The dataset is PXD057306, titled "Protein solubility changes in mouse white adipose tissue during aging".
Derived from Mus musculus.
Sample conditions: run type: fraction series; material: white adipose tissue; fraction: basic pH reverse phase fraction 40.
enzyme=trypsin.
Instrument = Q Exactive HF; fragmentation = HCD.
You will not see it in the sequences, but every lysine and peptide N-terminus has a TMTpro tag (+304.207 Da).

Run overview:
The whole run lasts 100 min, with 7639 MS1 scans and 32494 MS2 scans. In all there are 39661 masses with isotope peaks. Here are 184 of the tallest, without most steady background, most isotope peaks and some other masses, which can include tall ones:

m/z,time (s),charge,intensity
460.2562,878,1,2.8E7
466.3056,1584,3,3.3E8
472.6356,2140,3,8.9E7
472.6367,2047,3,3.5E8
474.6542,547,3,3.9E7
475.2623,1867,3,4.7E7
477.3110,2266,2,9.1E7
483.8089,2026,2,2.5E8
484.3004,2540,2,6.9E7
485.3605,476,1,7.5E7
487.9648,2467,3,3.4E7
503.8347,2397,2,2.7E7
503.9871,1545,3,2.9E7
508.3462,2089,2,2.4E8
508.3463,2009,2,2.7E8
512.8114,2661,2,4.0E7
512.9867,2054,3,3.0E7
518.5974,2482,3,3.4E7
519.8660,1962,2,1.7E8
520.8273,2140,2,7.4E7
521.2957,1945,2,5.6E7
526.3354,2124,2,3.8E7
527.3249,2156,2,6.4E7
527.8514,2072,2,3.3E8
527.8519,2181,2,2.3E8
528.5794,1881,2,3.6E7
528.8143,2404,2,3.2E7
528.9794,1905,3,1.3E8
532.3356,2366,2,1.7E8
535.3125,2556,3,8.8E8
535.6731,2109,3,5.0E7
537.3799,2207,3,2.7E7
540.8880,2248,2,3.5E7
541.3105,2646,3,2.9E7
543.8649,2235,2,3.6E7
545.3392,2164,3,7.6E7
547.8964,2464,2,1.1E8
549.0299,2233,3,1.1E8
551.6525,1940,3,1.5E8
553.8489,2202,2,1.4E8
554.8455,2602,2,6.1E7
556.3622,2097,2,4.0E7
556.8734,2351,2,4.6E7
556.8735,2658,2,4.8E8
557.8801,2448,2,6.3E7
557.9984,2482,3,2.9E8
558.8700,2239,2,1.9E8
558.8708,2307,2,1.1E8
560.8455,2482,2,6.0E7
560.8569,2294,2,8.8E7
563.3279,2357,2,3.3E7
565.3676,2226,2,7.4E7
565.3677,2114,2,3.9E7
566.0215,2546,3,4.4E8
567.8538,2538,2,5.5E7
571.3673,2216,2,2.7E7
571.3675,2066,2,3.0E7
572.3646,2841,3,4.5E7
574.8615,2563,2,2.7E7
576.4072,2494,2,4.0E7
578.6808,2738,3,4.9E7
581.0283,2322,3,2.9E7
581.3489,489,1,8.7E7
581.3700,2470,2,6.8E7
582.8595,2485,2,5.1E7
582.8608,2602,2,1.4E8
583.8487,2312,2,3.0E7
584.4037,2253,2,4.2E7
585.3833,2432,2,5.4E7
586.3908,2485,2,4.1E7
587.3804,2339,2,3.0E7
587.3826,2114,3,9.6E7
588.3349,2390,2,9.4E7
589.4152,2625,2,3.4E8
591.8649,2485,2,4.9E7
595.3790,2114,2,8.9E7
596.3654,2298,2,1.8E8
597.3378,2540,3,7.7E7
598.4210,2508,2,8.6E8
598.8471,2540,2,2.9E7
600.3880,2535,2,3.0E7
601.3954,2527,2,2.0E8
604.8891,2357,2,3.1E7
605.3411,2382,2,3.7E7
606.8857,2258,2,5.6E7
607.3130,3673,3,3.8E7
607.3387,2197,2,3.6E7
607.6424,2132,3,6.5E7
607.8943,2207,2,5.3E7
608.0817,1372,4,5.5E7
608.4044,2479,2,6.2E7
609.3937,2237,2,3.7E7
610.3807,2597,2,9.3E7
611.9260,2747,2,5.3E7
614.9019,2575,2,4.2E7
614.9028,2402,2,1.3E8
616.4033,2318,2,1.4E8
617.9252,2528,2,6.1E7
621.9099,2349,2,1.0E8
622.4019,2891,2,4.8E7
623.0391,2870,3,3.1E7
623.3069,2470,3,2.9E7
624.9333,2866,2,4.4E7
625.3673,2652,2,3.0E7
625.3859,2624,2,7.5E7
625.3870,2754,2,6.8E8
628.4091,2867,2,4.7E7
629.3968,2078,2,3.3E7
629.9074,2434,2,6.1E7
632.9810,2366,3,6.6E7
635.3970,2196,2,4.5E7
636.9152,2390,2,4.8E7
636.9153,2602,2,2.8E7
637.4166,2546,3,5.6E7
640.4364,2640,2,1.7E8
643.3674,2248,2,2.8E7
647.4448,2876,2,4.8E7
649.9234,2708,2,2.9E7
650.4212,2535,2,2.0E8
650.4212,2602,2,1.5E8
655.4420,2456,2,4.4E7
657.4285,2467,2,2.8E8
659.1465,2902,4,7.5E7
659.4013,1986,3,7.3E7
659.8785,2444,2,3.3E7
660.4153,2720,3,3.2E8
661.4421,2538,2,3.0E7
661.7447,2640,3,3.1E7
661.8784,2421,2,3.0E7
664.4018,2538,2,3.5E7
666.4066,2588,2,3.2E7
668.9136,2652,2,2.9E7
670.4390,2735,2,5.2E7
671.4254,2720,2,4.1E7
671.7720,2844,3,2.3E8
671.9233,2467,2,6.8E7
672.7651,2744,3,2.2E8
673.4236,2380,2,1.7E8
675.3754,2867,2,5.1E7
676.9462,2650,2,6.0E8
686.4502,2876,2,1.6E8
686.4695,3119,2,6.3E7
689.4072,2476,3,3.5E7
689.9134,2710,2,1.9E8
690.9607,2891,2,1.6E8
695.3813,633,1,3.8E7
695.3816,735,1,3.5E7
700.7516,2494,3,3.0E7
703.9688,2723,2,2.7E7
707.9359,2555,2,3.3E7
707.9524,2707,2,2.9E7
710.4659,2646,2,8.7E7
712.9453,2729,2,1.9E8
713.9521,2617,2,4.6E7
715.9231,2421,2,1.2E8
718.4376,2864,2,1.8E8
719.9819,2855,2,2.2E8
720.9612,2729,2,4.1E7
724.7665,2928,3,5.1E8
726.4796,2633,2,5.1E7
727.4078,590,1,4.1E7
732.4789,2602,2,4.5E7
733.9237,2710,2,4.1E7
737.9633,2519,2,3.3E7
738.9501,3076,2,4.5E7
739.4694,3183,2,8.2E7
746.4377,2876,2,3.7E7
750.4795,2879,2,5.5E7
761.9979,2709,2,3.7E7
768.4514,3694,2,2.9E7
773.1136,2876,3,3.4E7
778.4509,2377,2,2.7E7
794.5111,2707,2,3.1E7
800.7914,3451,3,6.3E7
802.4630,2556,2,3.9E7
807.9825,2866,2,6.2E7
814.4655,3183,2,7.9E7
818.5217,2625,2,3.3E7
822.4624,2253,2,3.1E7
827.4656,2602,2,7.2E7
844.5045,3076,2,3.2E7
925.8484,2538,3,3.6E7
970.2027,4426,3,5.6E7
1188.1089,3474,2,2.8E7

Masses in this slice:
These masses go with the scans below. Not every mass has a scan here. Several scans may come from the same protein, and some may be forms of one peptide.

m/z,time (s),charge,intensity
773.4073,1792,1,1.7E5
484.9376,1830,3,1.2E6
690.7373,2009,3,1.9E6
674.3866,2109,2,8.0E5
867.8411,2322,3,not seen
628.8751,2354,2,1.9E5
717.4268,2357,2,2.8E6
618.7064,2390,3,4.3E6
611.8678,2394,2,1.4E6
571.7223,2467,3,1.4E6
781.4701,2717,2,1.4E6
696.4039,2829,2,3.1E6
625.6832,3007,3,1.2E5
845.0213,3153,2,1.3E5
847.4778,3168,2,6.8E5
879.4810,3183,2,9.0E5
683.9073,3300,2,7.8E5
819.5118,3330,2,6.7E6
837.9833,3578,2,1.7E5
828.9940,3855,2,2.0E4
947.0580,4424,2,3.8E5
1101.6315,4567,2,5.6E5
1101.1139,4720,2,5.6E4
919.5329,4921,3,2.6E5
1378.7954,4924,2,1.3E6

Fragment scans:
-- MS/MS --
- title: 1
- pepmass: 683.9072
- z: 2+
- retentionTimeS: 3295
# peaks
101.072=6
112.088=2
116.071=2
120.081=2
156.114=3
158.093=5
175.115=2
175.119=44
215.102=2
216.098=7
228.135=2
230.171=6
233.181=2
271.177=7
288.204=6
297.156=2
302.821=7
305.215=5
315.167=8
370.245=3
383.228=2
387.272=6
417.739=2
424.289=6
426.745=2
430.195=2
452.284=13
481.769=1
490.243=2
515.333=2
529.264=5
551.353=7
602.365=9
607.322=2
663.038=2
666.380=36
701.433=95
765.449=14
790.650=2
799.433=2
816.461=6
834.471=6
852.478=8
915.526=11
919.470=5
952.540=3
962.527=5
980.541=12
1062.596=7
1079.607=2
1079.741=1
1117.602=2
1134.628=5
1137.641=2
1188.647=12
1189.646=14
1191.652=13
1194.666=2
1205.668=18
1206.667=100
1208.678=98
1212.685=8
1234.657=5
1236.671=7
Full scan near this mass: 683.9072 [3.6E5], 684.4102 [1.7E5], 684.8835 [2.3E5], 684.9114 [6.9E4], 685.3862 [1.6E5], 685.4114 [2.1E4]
Plausible peptides:
1) FVDVSQVIR (0.99)
From: Glutathione hydrolase 1 proenzyme (Ggt1, Q60928)
Peak annotations: 101.072 imm. Q; 112.088 imm. R-NH3; 120.081 imm. F; 158.093 y1-NH3; 175.119 y1; 215.102 internal-VD; 216.098 internal-SQ; 228.135 internal-QV; 271.177 y2-NH3; 288.204 y2; 297.156 internal-VSQ-H2O; 305.215 tag ion; 315.167 internal-VSQ; 370.245 y3-NH3; 387.272 y3; 424.289 a1; 430.195 internal-DVSQ; 452.284 b1; 515.333 y4; 551.353 b2; 602.365 y5; 666.380 b3; 701.433 y6; 765.449 b4; 799.433 y7-NH3; 816.461 y7; 834.471 b5-H2O; 852.478 b5; 915.526 y8; 952.540 a6; 962.527 b6-H2O; 980.541 b6; 1079.607 b7

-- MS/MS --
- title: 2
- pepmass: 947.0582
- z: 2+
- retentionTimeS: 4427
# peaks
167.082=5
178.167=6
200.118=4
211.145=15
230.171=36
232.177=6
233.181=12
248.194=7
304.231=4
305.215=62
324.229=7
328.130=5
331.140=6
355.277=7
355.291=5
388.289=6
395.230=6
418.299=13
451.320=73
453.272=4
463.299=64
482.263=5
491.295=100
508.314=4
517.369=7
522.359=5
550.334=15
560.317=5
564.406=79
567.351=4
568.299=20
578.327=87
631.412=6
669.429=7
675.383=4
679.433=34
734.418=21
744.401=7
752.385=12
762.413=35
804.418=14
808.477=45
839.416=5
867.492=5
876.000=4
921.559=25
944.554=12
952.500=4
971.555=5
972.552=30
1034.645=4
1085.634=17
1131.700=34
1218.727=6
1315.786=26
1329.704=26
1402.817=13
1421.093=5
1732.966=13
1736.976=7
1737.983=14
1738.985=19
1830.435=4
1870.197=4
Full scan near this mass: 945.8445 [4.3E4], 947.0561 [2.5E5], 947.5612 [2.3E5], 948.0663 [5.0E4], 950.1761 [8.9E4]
Plausible peptides:
1) WSPSPLIEDLK (0.99)
From: Acyl-CoA dehydrogenase family member 10 (Acad10, Q8K370)
Peak annotations: 211.145 internal-PL; 305.215 tag ion; 324.229 internal-PLI; 395.230 internal-PSPL; 451.320 y1; 453.272 internal-PLIE; 463.299 a1; 491.295 b1; 508.314 internal-PSPLI; 550.334 a2; 560.317 b2-H2O; 564.406 y2; 568.299 internal-PLIED; 578.327 b2; 675.383 b3; 679.433 y3; 734.418 a4; 744.401 b4-H2O; 762.413 b4; 808.477 y4; 921.559 y5; 944.554 a6; 972.552 b6; 1034.645 y6; 1085.634 b7; 1131.700 y7; 1218.727 y8; 1315.786 y9; 1329.704 b9; 1402.817 y10

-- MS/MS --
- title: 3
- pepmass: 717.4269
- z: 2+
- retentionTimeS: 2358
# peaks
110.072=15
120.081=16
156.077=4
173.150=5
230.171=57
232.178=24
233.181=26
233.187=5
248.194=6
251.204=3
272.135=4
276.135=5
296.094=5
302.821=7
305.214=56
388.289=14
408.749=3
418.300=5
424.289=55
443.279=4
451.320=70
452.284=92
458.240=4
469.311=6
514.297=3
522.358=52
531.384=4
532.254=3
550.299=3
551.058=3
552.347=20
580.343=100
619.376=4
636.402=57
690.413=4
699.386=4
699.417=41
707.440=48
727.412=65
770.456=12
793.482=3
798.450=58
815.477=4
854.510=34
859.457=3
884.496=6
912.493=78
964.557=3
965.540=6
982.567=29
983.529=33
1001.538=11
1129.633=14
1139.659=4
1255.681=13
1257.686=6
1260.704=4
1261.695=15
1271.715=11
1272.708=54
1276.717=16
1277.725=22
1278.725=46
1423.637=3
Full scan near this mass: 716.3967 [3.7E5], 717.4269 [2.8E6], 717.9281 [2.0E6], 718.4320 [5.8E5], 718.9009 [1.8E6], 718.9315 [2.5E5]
Plausible peptides:
1) FQFANAK (0.99)
From: Glutamyl aminopeptidase (Enpep, P16406)
Peak annotations: 120.081 imm. F; 276.135 internal-QF; 305.214 tag ion; 424.289 a1; 451.320 y1; 452.284 b1; 522.358 y2; 552.347 a2; 580.343 b2; 619.376 y3-NH3; 636.402 y3; 690.413 y4-NH3; 699.417 a3; 707.440 y4; 727.412 b3; 770.456 a4; 798.450 b4; 854.510 y5; 884.496 a5; 912.493 b5; 965.540 y6-NH3; 982.567 y6; 983.529 b6

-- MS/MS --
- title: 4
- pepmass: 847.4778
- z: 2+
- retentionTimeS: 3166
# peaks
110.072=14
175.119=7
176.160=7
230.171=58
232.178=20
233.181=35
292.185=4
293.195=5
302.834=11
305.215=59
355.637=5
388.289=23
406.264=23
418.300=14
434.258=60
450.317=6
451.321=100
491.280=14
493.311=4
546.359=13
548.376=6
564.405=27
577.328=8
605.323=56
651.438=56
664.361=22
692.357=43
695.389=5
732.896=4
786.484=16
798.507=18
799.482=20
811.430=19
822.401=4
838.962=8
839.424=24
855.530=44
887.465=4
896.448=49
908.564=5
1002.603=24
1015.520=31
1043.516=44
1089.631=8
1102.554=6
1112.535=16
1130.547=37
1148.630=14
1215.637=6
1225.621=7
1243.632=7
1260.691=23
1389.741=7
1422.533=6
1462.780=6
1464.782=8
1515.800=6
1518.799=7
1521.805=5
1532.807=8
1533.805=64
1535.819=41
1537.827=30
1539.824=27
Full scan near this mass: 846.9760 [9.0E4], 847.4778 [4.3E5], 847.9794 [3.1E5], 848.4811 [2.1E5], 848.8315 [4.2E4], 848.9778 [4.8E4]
Plausible peptides:
1) EGNSFGFSLK (0.99)
From: Na(+)/H(+) exchange regulatory cofactor NHE-RF3 (Pdzk1, Q9JIL4)
Peak annotations: 305.215 tag ion; 406.264 a1; 434.258 b1; 451.321 y1; 491.280 b2; 564.405 y2; 577.328 a3; 605.323 b3; 651.438 y3; 664.361 a4; 692.357 b4; 798.507 y4; 811.430 a5; 822.401 b5-NH3; 838.962 precursor-NH3++; 839.424 b5; 855.530 y5; 896.448 b6; 1002.603 y6; 1015.520 a7; 1043.516 b7; 1089.631 y7; 1102.554 a8; 1112.535 b8-H2O; 1130.547 b8; 1215.637 a9; 1225.621 b9-H2O; 1243.632 b9; 1260.691 y9

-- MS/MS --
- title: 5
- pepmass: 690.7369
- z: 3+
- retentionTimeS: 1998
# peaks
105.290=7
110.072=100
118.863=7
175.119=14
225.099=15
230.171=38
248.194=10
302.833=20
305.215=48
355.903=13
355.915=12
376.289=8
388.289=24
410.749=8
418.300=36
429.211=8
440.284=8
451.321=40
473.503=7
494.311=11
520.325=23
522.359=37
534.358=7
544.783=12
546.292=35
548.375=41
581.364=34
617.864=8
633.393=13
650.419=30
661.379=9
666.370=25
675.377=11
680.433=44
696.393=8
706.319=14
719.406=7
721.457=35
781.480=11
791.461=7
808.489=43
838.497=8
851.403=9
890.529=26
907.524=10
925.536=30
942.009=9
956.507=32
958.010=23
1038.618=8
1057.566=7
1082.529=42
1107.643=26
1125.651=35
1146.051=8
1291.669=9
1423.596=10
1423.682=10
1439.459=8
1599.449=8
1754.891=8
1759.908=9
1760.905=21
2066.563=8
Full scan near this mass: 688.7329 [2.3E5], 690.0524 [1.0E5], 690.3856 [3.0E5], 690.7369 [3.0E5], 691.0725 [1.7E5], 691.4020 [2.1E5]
Plausible peptides:
1) IYVTGSLSHSAQAK (0.99)
From: Vitronectin (Vtn, P29788)
Peak annotations: 110.072 imm. H; 225.099 internal-SH; 305.215 tag ion; 418.300 b1; 451.321 y1; 522.359 y2; 581.364 b2; 633.393 y3-NH3; 650.419 y3; 666.370 b10-H2O++; 675.377 b10++; 680.433 b3; 721.457 y4; 781.480 b4; 791.461 y5-NH3; 808.489 y5; 838.497 b5; 907.524 b6-H2O; 925.536 b6; 1038.618 b7; 1107.643 b8-H2O; 1125.651 b8

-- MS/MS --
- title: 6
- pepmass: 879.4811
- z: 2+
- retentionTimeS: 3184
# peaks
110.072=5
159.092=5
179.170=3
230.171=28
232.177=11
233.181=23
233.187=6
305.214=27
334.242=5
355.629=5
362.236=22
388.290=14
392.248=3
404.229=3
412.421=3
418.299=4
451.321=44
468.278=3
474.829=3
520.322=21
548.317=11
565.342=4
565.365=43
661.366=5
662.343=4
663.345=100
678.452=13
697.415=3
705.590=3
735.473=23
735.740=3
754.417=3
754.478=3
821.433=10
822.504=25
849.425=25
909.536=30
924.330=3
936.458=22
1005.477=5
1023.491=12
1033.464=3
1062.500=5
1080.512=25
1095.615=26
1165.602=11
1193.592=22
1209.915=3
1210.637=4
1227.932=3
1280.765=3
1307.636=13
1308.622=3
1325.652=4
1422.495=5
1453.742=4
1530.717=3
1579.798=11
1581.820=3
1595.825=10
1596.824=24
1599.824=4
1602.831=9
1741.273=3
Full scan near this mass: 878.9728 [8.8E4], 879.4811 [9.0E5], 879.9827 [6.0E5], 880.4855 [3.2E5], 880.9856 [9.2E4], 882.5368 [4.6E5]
Plausible peptides:
1) GWDWSSGINK (0.99)
From: Folate receptor beta (Folr2, Q05685)
Peak annotations: 159.092 imm. W; 305.214 tag ion; 334.242 a1; 362.236 b1; 451.321 y1; 520.322 a2; 548.317 b2; 565.365 y2; 663.345 b3; 678.452 y3; 735.473 y4; 821.433 a4; 822.504 y5; 849.425 b4; 909.536 y6; 936.458 b5; 1005.477 b6-H2O; 1023.491 b6; 1062.500 b7-H2O; 1080.512 b7; 1095.615 y7; 1165.602 a8; 1193.592 b8; 1210.637 y8; 1307.636 b9

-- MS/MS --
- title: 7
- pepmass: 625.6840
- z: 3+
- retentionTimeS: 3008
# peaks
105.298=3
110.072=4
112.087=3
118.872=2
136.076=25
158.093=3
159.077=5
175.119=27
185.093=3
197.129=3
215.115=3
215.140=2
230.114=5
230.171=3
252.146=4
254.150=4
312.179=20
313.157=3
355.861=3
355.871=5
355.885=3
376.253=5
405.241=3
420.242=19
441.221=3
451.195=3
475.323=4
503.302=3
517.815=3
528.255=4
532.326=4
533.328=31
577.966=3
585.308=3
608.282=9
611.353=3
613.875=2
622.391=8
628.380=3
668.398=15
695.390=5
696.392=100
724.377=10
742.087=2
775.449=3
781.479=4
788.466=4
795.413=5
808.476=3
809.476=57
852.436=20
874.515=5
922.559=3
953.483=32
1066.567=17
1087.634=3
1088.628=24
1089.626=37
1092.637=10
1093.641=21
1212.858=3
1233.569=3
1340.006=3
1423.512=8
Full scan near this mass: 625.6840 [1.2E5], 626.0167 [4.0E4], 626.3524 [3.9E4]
Plausible peptides:
1) DLYILTGAVPSEHR (0.99)
From: Endonuclease domain-containing 1 protein (Endod1, Q8C522)
Peak annotations: 110.072 imm. H; 112.087 imm. R-NH3; 136.076 imm. Y; 158.093 y1-NH3; 159.077 internal-TG; 175.119 y1; 185.093 internal-PS; 197.129 internal-VP; 215.140 internal-LT; 230.114 internal-TGA; 312.179 y2; 313.157 y5++; 420.242 b1; 441.221 y3; 451.195 internal-PSEH; 528.255 y4; 533.328 b2; 608.282 y5-NH3; 668.398 a3; 696.392 b3; 724.377 y6; 781.479 a4; 795.413 y7; 809.476 b4; 852.436 y8; 922.559 b5; 953.483 y9; 1066.567 y10

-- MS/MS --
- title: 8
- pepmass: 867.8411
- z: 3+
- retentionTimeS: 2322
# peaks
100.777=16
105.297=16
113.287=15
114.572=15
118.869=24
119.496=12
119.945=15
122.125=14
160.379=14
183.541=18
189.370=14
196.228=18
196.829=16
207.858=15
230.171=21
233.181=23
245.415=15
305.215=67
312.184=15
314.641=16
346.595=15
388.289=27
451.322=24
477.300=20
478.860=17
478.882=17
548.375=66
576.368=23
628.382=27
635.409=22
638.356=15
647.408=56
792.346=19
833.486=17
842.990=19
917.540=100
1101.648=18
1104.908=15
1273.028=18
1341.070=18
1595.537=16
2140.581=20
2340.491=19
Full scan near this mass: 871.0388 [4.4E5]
Plausible peptides:
1) TAVAWYQQKPGQSPK (0.99)
From: Immunoglobulin kappa variable 6-13 (Igkv6-13, A0A0G2JGY3)
Peak annotations: 305.215 tag ion; 451.322 y1; 477.300 b2; 548.375 y2; 576.368 b3; 635.409 y3; 647.408 b4; 833.486 b5; 842.990 b9++; 917.540 y6

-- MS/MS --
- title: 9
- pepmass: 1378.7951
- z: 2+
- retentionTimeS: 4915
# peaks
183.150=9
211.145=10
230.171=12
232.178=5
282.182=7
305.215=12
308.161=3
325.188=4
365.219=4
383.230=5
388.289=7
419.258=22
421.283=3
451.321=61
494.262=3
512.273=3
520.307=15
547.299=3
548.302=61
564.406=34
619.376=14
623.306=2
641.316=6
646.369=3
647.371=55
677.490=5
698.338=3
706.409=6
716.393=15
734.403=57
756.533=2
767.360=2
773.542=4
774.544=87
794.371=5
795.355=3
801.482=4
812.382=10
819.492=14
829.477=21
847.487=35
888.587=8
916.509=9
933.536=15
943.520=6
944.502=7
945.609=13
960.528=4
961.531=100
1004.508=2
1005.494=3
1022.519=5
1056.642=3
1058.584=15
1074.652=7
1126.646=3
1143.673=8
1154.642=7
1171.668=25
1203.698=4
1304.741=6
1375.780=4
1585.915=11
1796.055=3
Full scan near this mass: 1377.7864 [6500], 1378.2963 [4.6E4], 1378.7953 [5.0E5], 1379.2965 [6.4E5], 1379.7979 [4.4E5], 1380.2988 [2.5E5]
Plausible peptides:
1) NEVSLNPLPLATEEGNPLLK (0.99)
From: Amino acid transporter (Slc1a5, Q3UFR4)
Peak annotations: 183.150 internal-PL-CO; 211.145 internal-PL; 282.182 internal-PLA; 305.215 tag ion; 325.188 internal-LNP; 383.230 internal-PLAT; 419.258 b1; 421.283 internal-PLPL; 451.321 y1; 512.273 internal-PLATE; 520.307 a2; 548.302 b2; 564.406 y2; 619.376 a3; 641.316 internal-PLATEE; 647.371 b3; 677.490 y3; 706.409 a4; 716.393 b4-H2O; 734.403 b4; 756.533 y4-H2O; 774.544 y4; 819.492 a5; 829.477 b5-H2O; 847.487 b5; 888.587 y5; 933.536 a6; 943.520 b6-H2O; 944.502 b6-NH3; 945.609 y6; 961.531 b6; 1056.642 y7-H2O; 1058.584 b7; 1074.652 y7; 1143.673 a8; 1154.642 b8-NH3; 1171.668 b8; 1203.698 y8; 1304.741 y9; 1375.780 y10; 1585.915 y12; 1796.055 y14

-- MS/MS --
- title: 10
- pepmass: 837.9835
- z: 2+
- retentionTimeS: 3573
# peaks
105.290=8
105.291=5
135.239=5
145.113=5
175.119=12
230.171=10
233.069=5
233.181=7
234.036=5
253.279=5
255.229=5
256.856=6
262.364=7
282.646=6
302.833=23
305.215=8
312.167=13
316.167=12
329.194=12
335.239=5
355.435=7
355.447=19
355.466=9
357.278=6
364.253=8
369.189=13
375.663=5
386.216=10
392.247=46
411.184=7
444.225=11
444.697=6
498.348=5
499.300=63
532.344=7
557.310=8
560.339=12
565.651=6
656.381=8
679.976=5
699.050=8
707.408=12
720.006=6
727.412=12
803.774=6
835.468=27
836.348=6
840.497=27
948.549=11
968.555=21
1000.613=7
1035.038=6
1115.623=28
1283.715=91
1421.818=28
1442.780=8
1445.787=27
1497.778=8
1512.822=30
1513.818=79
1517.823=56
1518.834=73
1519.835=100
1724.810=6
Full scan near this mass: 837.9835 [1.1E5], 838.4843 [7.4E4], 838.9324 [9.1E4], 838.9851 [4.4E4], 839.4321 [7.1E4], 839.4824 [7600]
Plausible peptides:
1) SPAFQLVELGPGR (0.99)
From: Protein arginine methyltransferase NDUFAF7, mitochondrial (Ndufaf7, Q9CWG8)
Peak annotations: 175.119 y1; 305.215 tag ion; 312.167 y3-NH3; 316.167 internal-PAF; 329.194 y3; 364.253 a1; 369.189 y4-NH3; 386.216 y4; 392.247 b1; 444.225 internal-PAFQ; 499.300 y5; 532.344 a3; 557.310 internal-PAFQL; 560.339 b3; 656.381 internal-PAFQLV; 707.408 b4; 727.412 y7; 835.468 b5; 840.497 y8; 948.549 b6; 968.555 y9; 1115.623 y10; 1283.715 y12

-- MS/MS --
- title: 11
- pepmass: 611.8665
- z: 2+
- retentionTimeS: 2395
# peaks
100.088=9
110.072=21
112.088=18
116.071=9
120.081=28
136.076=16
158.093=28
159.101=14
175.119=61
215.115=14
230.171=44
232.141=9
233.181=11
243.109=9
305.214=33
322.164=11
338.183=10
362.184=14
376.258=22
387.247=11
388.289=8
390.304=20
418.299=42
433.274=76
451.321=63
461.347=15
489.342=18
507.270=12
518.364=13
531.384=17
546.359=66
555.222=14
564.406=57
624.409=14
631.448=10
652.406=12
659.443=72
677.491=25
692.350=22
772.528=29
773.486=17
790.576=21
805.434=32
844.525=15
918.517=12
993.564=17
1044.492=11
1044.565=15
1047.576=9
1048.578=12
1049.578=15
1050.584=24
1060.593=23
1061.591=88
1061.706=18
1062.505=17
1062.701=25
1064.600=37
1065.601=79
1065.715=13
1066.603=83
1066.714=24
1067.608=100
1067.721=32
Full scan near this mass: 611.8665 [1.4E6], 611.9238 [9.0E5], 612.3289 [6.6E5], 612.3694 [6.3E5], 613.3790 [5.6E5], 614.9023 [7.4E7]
Plausible peptides:
1) LLGQGAFGR (0.99)
From: Mitogen-activated protein kinase kinase kinase 2 (Map3k2, Q61083) (or a close relative)
Peak annotations: 112.088 imm. R-NH3; 120.081 imm. F; 158.093 y1-NH3; 175.119 y1; 215.115 y2-NH3; 232.141 y2; 305.214 tag ion; 362.184 y3-NH3; 390.304 a1; 418.299 b1; 507.270 y5; 531.384 b2; 692.350 y7; 773.486 b5; 805.434 y8; 844.525 b6

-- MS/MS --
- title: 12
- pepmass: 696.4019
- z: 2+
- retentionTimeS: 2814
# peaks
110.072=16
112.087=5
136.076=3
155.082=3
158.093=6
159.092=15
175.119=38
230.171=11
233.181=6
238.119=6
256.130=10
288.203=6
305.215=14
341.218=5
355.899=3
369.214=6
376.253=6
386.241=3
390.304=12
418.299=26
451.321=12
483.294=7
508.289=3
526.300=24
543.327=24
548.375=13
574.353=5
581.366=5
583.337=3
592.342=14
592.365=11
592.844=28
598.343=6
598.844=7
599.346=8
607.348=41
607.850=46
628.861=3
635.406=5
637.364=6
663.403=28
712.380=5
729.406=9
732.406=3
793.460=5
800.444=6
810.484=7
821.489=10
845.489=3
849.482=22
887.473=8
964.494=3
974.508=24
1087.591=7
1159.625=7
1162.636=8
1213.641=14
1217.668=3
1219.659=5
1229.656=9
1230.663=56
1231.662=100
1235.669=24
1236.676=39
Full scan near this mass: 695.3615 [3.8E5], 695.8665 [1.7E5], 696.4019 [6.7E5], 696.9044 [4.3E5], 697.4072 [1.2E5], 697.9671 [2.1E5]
Plausible peptides:
1) LSSAWPGTLR (0.99)
From: Heat shock protein beta-8 (Hspb8, Q9JK92)
Peak annotations: 112.087 imm. R-NH3; 158.093 y1-NH3; 159.092 imm. W; 175.119 y1; 238.119 internal-PGT-H2O; 256.130 internal-PGT; 288.203 y2; 305.215 tag ion; 369.214 internal-PGTL; 390.304 a1; 418.299 b1; 526.300 y5-NH3; 543.327 y5; 574.353 b3-H2O; 592.365 b3; 635.406 a4; 663.403 b4; 712.380 y6-NH3; 729.406 y6; 800.444 y7; 821.489 a5; 849.482 b5; 887.473 y8; 974.508 y9

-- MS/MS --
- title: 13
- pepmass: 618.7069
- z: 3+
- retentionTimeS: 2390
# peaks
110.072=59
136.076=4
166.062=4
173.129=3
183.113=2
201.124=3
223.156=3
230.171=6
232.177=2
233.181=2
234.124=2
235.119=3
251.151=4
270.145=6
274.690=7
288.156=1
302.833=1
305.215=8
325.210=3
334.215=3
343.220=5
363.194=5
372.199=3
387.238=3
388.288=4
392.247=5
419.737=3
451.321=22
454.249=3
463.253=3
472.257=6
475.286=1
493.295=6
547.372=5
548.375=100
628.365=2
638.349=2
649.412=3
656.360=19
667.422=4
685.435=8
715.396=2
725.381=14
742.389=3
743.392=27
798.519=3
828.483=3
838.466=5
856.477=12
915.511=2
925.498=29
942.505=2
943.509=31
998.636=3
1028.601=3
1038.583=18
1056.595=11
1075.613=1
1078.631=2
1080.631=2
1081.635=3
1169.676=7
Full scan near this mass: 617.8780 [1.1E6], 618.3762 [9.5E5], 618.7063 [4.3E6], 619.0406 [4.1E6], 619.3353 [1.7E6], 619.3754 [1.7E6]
Plausible peptides:
1) STYSISIIHPK (0.99)
From: Glutamyl aminopeptidase (Enpep, P16406)
Peak annotations: 110.072 imm. H; 136.076 imm. Y; 173.129 internal-SI-CO; 183.113 internal-SI-H2O; 201.124 internal-SI; 223.156 internal-IH-CO; 235.119 internal-HP; 251.151 internal-IH; 270.145 internal-SIS-H2O; 274.690 y2++; 288.156 internal-SIS; 305.215 tag ion; 343.220 y3++; 392.247 b1; 451.321 y1; 475.286 b2-H2O; 493.295 b2; 548.375 y2; 628.365 a3; 638.349 b3-H2O; 656.360 b3; 667.422 y3-H2O; 685.435 y3; 715.396 a4; 725.381 b4-H2O; 743.392 b4; 798.519 y4; 828.483 a5; 838.466 b5-H2O; 856.477 b5; 915.511 a6; 925.498 b6-H2O; 943.509 b6; 998.636 y6; 1028.601 a7; 1038.583 b7-H2O; 1056.595 b7; 1169.676 b8

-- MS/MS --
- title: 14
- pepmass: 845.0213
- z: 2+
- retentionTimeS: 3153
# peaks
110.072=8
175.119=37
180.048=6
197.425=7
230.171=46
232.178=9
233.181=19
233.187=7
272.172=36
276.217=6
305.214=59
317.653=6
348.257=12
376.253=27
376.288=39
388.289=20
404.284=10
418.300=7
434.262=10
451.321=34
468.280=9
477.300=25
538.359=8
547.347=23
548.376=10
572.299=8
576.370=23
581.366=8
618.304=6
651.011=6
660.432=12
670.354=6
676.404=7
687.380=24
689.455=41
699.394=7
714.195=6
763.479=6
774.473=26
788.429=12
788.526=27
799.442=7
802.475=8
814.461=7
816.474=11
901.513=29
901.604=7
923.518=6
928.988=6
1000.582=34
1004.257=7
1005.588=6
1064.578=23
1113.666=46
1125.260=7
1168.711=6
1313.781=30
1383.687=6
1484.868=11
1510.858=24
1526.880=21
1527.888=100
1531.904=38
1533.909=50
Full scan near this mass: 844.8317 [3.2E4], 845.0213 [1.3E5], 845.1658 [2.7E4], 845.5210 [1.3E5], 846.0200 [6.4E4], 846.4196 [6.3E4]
Plausible peptides:
1) ATVLVITPSNTLR (0.99)
From: Sialoadhesin (Siglec1, Q62230)
Peak annotations: 175.119 y1; 305.214 tag ion; 348.257 a1; 376.253 b1; 477.300 b2; 548.376 a3; 576.370 b3; 670.354 y6-NH3; 687.380 y6; 689.455 b4; 788.429 y7; 788.526 b5; 901.513 y8; 901.604 b6; 1000.582 y9; 1113.666 y10; 1313.781 y12

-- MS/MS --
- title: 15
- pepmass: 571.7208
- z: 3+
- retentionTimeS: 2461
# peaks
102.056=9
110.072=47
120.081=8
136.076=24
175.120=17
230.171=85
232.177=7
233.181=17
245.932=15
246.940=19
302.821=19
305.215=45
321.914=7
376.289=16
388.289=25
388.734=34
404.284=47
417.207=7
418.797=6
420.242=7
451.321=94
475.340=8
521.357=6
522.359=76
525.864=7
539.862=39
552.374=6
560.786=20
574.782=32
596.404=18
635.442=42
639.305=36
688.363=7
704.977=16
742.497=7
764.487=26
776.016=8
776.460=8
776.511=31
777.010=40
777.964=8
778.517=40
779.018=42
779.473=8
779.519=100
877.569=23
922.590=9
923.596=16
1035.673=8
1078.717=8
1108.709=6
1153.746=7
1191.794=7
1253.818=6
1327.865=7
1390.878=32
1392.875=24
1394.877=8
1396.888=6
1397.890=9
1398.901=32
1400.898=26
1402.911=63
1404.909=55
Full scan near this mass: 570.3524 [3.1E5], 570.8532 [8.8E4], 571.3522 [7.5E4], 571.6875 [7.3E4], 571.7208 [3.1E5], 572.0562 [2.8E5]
Plausible peptides:
1) VKLELAK (0.99)
From: Mitochondrial proton/calcium exchanger protein (Letm1, Q9Z2I0)
Peak annotations: 102.056 imm. E; 305.215 tag ion; 376.289 a1; 404.284 b1; 418.797 b2++; 451.321 y1; 475.340 b3++; 522.359 y2; 539.862 b4++; 596.404 b5++; 635.442 y3; 764.487 y4; 877.569 y5; 1078.717 b4; 1191.794 b5

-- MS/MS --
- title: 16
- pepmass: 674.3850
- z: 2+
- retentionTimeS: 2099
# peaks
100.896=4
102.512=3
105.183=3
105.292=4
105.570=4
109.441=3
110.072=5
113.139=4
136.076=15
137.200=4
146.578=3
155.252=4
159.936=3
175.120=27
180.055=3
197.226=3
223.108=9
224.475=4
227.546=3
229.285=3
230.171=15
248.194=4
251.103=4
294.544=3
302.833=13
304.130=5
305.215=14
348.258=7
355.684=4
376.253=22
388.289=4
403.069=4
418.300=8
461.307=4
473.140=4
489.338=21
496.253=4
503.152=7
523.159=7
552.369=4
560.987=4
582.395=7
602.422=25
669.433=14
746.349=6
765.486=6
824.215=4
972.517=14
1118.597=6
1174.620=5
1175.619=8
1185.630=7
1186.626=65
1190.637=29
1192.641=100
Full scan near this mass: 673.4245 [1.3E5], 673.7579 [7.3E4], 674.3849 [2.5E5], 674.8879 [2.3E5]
Plausible peptides:
1) ALIYSASYR (0.98)
From: a variant or close relative of Immunoglobulin kappa variable 6-13 (Igkv6-13, A0A0G2JGY3)
Peak annotations: 136.076 imm. Y; 175.120 y1; 305.215 tag ion; 348.258 a1; 376.253 b1; 489.338 b2; 496.253 y4; 602.422 b3; 746.349 y6; 765.486 b4; 972.517 y8

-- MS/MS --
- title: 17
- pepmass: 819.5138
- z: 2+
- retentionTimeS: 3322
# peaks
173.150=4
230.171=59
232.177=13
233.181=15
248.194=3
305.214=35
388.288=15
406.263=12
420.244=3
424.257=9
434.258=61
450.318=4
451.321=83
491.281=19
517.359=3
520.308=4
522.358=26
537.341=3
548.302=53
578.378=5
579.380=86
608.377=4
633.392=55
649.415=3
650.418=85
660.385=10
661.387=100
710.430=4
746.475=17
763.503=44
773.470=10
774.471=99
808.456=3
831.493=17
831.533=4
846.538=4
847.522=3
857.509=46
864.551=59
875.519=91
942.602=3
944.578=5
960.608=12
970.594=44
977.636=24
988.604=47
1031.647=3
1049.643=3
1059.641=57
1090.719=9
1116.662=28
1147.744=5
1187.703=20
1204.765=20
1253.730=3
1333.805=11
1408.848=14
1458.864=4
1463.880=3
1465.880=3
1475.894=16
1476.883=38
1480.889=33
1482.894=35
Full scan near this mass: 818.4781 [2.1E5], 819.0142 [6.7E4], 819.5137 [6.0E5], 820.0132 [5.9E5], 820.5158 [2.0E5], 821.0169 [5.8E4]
Plausible peptides:
1) EGGLLTLAGAK (0.99)
From: Dihydropteridine reductase (Qdpr, Q8BVI4)
Peak annotations: 305.214 tag ion; 406.263 a1; 434.258 b1; 451.321 y1; 491.281 b2; 520.308 a3; 522.358 y2; 548.302 b3; 579.380 y3; 633.392 y4-NH3; 650.418 y4; 661.387 b4; 746.475 y5-NH3; 763.503 y5; 774.471 b5; 846.538 y6-H2O; 847.522 y6-NH3; 857.509 b6-H2O; 864.551 y6; 875.519 b6; 960.608 y7-NH3; 970.594 b7-H2O; 977.636 y7; 988.604 b7; 1031.647 a8; 1059.641 b8; 1090.719 y8; 1116.662 b9; 1147.744 y9; 1187.703 b10; 1204.765 y10

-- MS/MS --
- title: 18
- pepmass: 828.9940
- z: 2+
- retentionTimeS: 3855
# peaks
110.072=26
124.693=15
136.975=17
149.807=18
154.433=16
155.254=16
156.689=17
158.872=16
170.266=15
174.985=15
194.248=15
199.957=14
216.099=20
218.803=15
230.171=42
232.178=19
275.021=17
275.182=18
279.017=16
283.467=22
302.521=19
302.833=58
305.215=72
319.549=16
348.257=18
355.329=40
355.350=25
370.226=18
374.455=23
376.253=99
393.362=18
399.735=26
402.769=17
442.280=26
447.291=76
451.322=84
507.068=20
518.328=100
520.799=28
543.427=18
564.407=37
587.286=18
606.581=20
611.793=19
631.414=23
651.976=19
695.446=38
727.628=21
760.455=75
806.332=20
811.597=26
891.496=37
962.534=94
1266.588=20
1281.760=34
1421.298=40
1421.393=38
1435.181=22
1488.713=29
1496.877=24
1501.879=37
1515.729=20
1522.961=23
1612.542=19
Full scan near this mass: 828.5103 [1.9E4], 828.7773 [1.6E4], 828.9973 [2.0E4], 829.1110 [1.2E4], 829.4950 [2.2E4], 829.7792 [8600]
Plausible peptides:
1) AAALEMAMIK (0.99)
From: a variant or close relative of Acyl-CoA dehydrogenase family member 10 (Acad10, Q8K370)
Peak annotations: 305.215 tag ion; 348.257 a1; 376.253 b1; 447.291 b2; 451.322 y1; 518.328 b3; 564.407 y2; 631.414 b4; 695.446 y3; 760.455 b5; 891.496 b6; 962.534 b7

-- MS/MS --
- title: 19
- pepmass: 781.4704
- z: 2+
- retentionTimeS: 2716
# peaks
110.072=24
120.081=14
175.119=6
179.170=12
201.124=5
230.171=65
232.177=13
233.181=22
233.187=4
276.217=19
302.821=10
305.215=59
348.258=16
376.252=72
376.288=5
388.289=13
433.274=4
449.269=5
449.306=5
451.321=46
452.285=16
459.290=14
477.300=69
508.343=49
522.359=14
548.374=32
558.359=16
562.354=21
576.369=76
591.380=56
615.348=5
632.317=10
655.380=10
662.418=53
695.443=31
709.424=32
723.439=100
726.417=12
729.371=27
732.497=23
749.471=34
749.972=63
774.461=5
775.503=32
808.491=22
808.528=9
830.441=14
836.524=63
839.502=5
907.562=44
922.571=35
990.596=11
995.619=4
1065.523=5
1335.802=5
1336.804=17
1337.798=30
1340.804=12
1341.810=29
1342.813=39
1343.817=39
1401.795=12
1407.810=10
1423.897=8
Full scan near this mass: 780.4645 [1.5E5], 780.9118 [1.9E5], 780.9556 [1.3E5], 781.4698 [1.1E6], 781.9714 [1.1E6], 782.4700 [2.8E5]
Plausible peptides:
1) ATVFLAM(ox)GK (0.99)
From: DnaJ homolog subfamily C member 3 (Dnajc3, Q91YW3)
Peak annotations: 120.081 imm. F; 305.215 tag ion; 348.258 a1; 376.252 b1; 449.306 a2; 451.321 y1; 459.290 b2-H2O; 477.300 b2; 508.343 y2; 548.374 a3; 558.359 b3-H2O; 576.369 b3; 591.380 y3-CH4SO; 655.380 y3; 662.418 y4-CH4SO; 695.443 a4; 723.439 b4; 726.417 y4; 749.471 precursor-CH4SO++; 775.503 y5-CH4SO; 808.528 a5; 836.524 b5; 839.502 y5; 907.562 b6; 922.571 y6-CH4SO; 990.596 b7-CH4SO

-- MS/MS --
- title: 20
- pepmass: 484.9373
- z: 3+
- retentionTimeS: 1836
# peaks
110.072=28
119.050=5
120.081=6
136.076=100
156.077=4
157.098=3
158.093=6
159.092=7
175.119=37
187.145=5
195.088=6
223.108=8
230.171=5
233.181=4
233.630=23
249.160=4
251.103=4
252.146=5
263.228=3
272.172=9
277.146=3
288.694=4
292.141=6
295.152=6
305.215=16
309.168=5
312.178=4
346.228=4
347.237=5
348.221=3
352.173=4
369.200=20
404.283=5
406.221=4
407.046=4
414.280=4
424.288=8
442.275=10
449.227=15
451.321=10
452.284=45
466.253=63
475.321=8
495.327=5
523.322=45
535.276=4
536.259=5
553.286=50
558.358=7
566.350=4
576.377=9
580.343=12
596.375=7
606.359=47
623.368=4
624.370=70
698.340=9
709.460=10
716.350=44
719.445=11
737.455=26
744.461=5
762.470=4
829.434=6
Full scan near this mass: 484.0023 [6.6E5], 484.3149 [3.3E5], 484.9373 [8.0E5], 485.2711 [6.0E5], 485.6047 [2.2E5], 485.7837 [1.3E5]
Plausible peptides:
1) FATLYSPGHR (0.99)
From: Endonuclease domain-containing 1 protein (Endod1, Q8C522)
Peak annotations: 110.072 imm. H; 120.081 imm. F; 136.076 imm. Y; 158.093 y1-NH3; 175.119 y1; 195.088 internal-GH; 223.108 internal-YS-CO; 233.630 y4++; 251.103 internal-YS; 277.146 y5++; 292.141 internal-PGH; 295.152 y2-NH3; 305.215 tag ion; 312.178 y2; 352.173 y3-NH3; 369.200 y3; 424.288 a1; 449.227 y4-NH3; 452.284 b1; 466.253 y4; 495.327 a2; 523.322 b2; 535.276 y5-H2O; 536.259 y5-NH3; 553.286 y5; 596.375 a3; 606.359 b3-H2O; 624.370 b3; 698.340 y6-H2O; 709.460 a4; 716.350 y6; 719.445 b4-H2O; 737.455 b4; 829.434 y7

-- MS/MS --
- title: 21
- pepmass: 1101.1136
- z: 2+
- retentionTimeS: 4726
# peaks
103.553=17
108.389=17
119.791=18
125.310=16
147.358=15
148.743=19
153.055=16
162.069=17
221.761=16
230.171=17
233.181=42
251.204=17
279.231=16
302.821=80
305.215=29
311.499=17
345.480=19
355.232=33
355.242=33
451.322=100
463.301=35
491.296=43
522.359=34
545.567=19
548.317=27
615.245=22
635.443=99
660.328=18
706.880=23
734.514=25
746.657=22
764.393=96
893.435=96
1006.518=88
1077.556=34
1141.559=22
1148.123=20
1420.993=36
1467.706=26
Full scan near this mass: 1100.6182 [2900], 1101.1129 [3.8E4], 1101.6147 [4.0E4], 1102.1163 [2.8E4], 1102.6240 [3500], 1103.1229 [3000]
Plausible peptides:
1) WGTDELAFNEVLAK (0.99)
From: Annexin A13 (Anxa13, Q99JG3)
Peak annotations: 305.215 tag ion; 451.322 y1; 463.301 a1; 491.296 b1; 522.359 y2; 548.317 b2; 635.443 y3; 734.514 y4; 764.393 b4; 893.435 b5; 1006.518 b6; 1077.556 b7; 1467.706 b10

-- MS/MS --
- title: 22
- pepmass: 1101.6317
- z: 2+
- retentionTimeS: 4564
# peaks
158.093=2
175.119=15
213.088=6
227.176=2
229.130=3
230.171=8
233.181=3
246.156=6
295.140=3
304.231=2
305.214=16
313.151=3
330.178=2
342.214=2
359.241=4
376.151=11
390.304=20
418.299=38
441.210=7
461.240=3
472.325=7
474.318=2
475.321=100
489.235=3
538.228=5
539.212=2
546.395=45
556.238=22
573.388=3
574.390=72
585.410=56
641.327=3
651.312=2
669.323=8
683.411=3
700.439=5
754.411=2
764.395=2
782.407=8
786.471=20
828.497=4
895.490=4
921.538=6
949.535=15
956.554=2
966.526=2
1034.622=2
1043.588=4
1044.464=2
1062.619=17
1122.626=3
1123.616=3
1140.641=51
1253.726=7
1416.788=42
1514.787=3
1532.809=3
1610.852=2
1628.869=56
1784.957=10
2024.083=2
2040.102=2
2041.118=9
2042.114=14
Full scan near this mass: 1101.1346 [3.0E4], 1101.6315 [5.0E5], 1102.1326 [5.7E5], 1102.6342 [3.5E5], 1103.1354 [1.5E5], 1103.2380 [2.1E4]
Plausible peptides:
1) LGVPDYIPSQQDILLAR (0.99)
From: Guanine nucleotide-binding protein subunit alpha-13 (Gna13, P27601)
Peak annotations: 158.093 y1-NH3; 175.119 y1; 213.088 internal-PD; 227.176 internal-IL; 229.130 y2-NH3; 246.156 y2; 295.140 internal-PSQ-H2O; 305.214 tag ion; 313.151 internal-PSQ; 342.214 y3-NH3; 359.241 y3; 376.151 internal-PDY; 390.304 a1; 418.299 b1; 441.210 internal-PSQQ; 461.240 internal-YIPS; 472.325 y4; 475.321 b2; 489.235 internal-PDYI; 546.395 a3; 556.238 internal-PSQQD; 574.390 b3; 585.410 y5; 669.323 internal-PSQQDI; 683.411 y6-NH3; 700.439 y6; 786.471 b5; 828.497 y7; 921.538 a6; 949.535 b6; 956.554 y8; 1034.622 a7; 1043.588 y9; 1062.619 b7; 1122.626 y10-H2O; 1123.616 y10-NH3; 1140.641 y10; 1253.726 y11; 1416.788 y12; 1514.787 y13-NH3; 1610.852 y14-H2O; 1628.869 y14; 1784.957 y16

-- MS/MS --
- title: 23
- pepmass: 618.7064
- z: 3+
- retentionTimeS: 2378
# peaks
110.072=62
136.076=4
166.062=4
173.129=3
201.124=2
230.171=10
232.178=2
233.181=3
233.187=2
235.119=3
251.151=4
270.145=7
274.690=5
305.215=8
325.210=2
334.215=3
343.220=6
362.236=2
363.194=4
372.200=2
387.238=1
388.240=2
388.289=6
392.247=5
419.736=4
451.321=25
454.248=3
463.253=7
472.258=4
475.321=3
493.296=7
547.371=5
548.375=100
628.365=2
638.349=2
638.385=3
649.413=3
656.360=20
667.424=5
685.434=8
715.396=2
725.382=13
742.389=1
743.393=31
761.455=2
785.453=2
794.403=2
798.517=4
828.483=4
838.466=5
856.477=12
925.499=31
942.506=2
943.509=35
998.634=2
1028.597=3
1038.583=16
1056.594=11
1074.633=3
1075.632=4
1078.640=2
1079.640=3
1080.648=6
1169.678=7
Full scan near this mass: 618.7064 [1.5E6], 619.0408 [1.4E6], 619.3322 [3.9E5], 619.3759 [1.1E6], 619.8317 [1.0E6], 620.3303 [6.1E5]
Same precursor as scan 13 and at about the same time. Shared peaks include that scan's b8, y1, y2, y2++, y3, y3++, y4 and y6.
Plausible peptides:
1) STYSISIIHPK (0.99)
From: Glutamyl aminopeptidase (Enpep, P16406)
Peak annotations: 110.072 imm. H; 136.076 imm. Y; 173.129 internal-SI-CO; 201.124 internal-SI; 235.119 internal-HP; 251.151 internal-IH; 274.690 y2++; 305.215 tag ion; 343.220 y3++; 392.247 b1; 451.321 y1; 493.296 b2; 548.375 y2; 628.365 a3; 638.349 b3-H2O; 656.360 b3; 667.424 y3-H2O; 685.434 y3; 715.396 a4; 725.382 b4-H2O; 743.393 b4; 798.517 y4; 828.483 a5; 838.466 b5-H2O; 856.477 b5; 925.499 b6-H2O; 943.509 b6; 998.634 y6; 1028.597 a7; 1038.583 b7-H2O; 1056.594 b7; 1169.678 b8

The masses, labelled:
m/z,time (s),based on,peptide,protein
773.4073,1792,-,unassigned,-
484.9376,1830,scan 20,FATLYSPGHR,Endod1
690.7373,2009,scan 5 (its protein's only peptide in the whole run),IYVTGSLSHSAQAK,Vtn (rests on one peptide)
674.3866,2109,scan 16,ALIYSASYR,a variant or close relative of Igkv6-13
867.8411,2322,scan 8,TAVAWYQQKPGQSPK,Igkv6-13
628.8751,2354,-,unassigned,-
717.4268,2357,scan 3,FQFANAK,Enpep
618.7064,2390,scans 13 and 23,STYSISIIHPK,Enpep
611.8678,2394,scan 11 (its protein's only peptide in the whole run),LLGQGAFGR,Map3k2 (or a close relative) (rests on one peptide)
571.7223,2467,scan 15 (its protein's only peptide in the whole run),VKLELAK,Letm1 (rests on one peptide)
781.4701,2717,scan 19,ATVFLAM(ox)GK,Dnajc3
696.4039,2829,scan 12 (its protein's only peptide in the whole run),LSSAWPGTLR,Hspb8 (rests on one peptide)
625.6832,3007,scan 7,DLYILTGAVPSEHR,Endod1
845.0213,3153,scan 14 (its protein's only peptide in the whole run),ATVLVITPSNTLR,Siglec1 (rests on one peptide)
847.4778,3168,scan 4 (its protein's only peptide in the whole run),EGNSFGFSLK,Pdzk1 (rests on one peptide)
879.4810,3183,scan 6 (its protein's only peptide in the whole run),GWDWSSGINK,Folr2 (rests on one peptide)
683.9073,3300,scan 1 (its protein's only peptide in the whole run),FVDVSQVIR,Ggt1 (rests on one peptide)
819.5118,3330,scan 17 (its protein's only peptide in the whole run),EGGLLTLAGAK,Qdpr (rests on one peptide)
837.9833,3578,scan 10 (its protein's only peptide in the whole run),SPAFQLVELGPGR,Ndufaf7 (rests on one peptide)
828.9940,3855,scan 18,AAALEMAMIK,a variant or close relative of Acad10
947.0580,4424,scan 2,WSPSPLIEDLK,Acad10
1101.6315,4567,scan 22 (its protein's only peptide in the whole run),LGVPDYIPSQQDILLAR,Gna13 (rests on one peptide)
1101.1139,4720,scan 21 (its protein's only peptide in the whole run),WGTDELAFNEVLAK,Anxa13 (rests on one peptide)
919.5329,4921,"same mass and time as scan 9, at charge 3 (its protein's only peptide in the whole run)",NEVSLNPLPLATEEGNPLLK,Slc1a5 (rests on one peptide)
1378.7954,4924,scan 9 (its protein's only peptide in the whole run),NEVSLNPLPLATEEGNPLLK,Slc1a5 (rests on one peptide)

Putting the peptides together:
- Scans 2 and 18: 2 peptides of Acyl-CoA dehydrogenase family member 10 (Acad10, Q8K370) or of its close relatives.
- Scans 3, 13 and 23: 2 peptides of Glutamyl aminopeptidase (Enpep, P16406). These scans cover residues 233-243 and 501-507 of its 945 residues.
- Scans 7 and 20: 2 peptides of Endonuclease domain-containing 1 protein (Endod1, Q8C522). These scans cover residues 65-74 and 195-208 of its 501 residues.
- Scans 8 and 16: 2 peptides of Immunoglobulin kappa variable 6-13 (Igkv6-13, A0A0G2JGY3) or of its close relatives.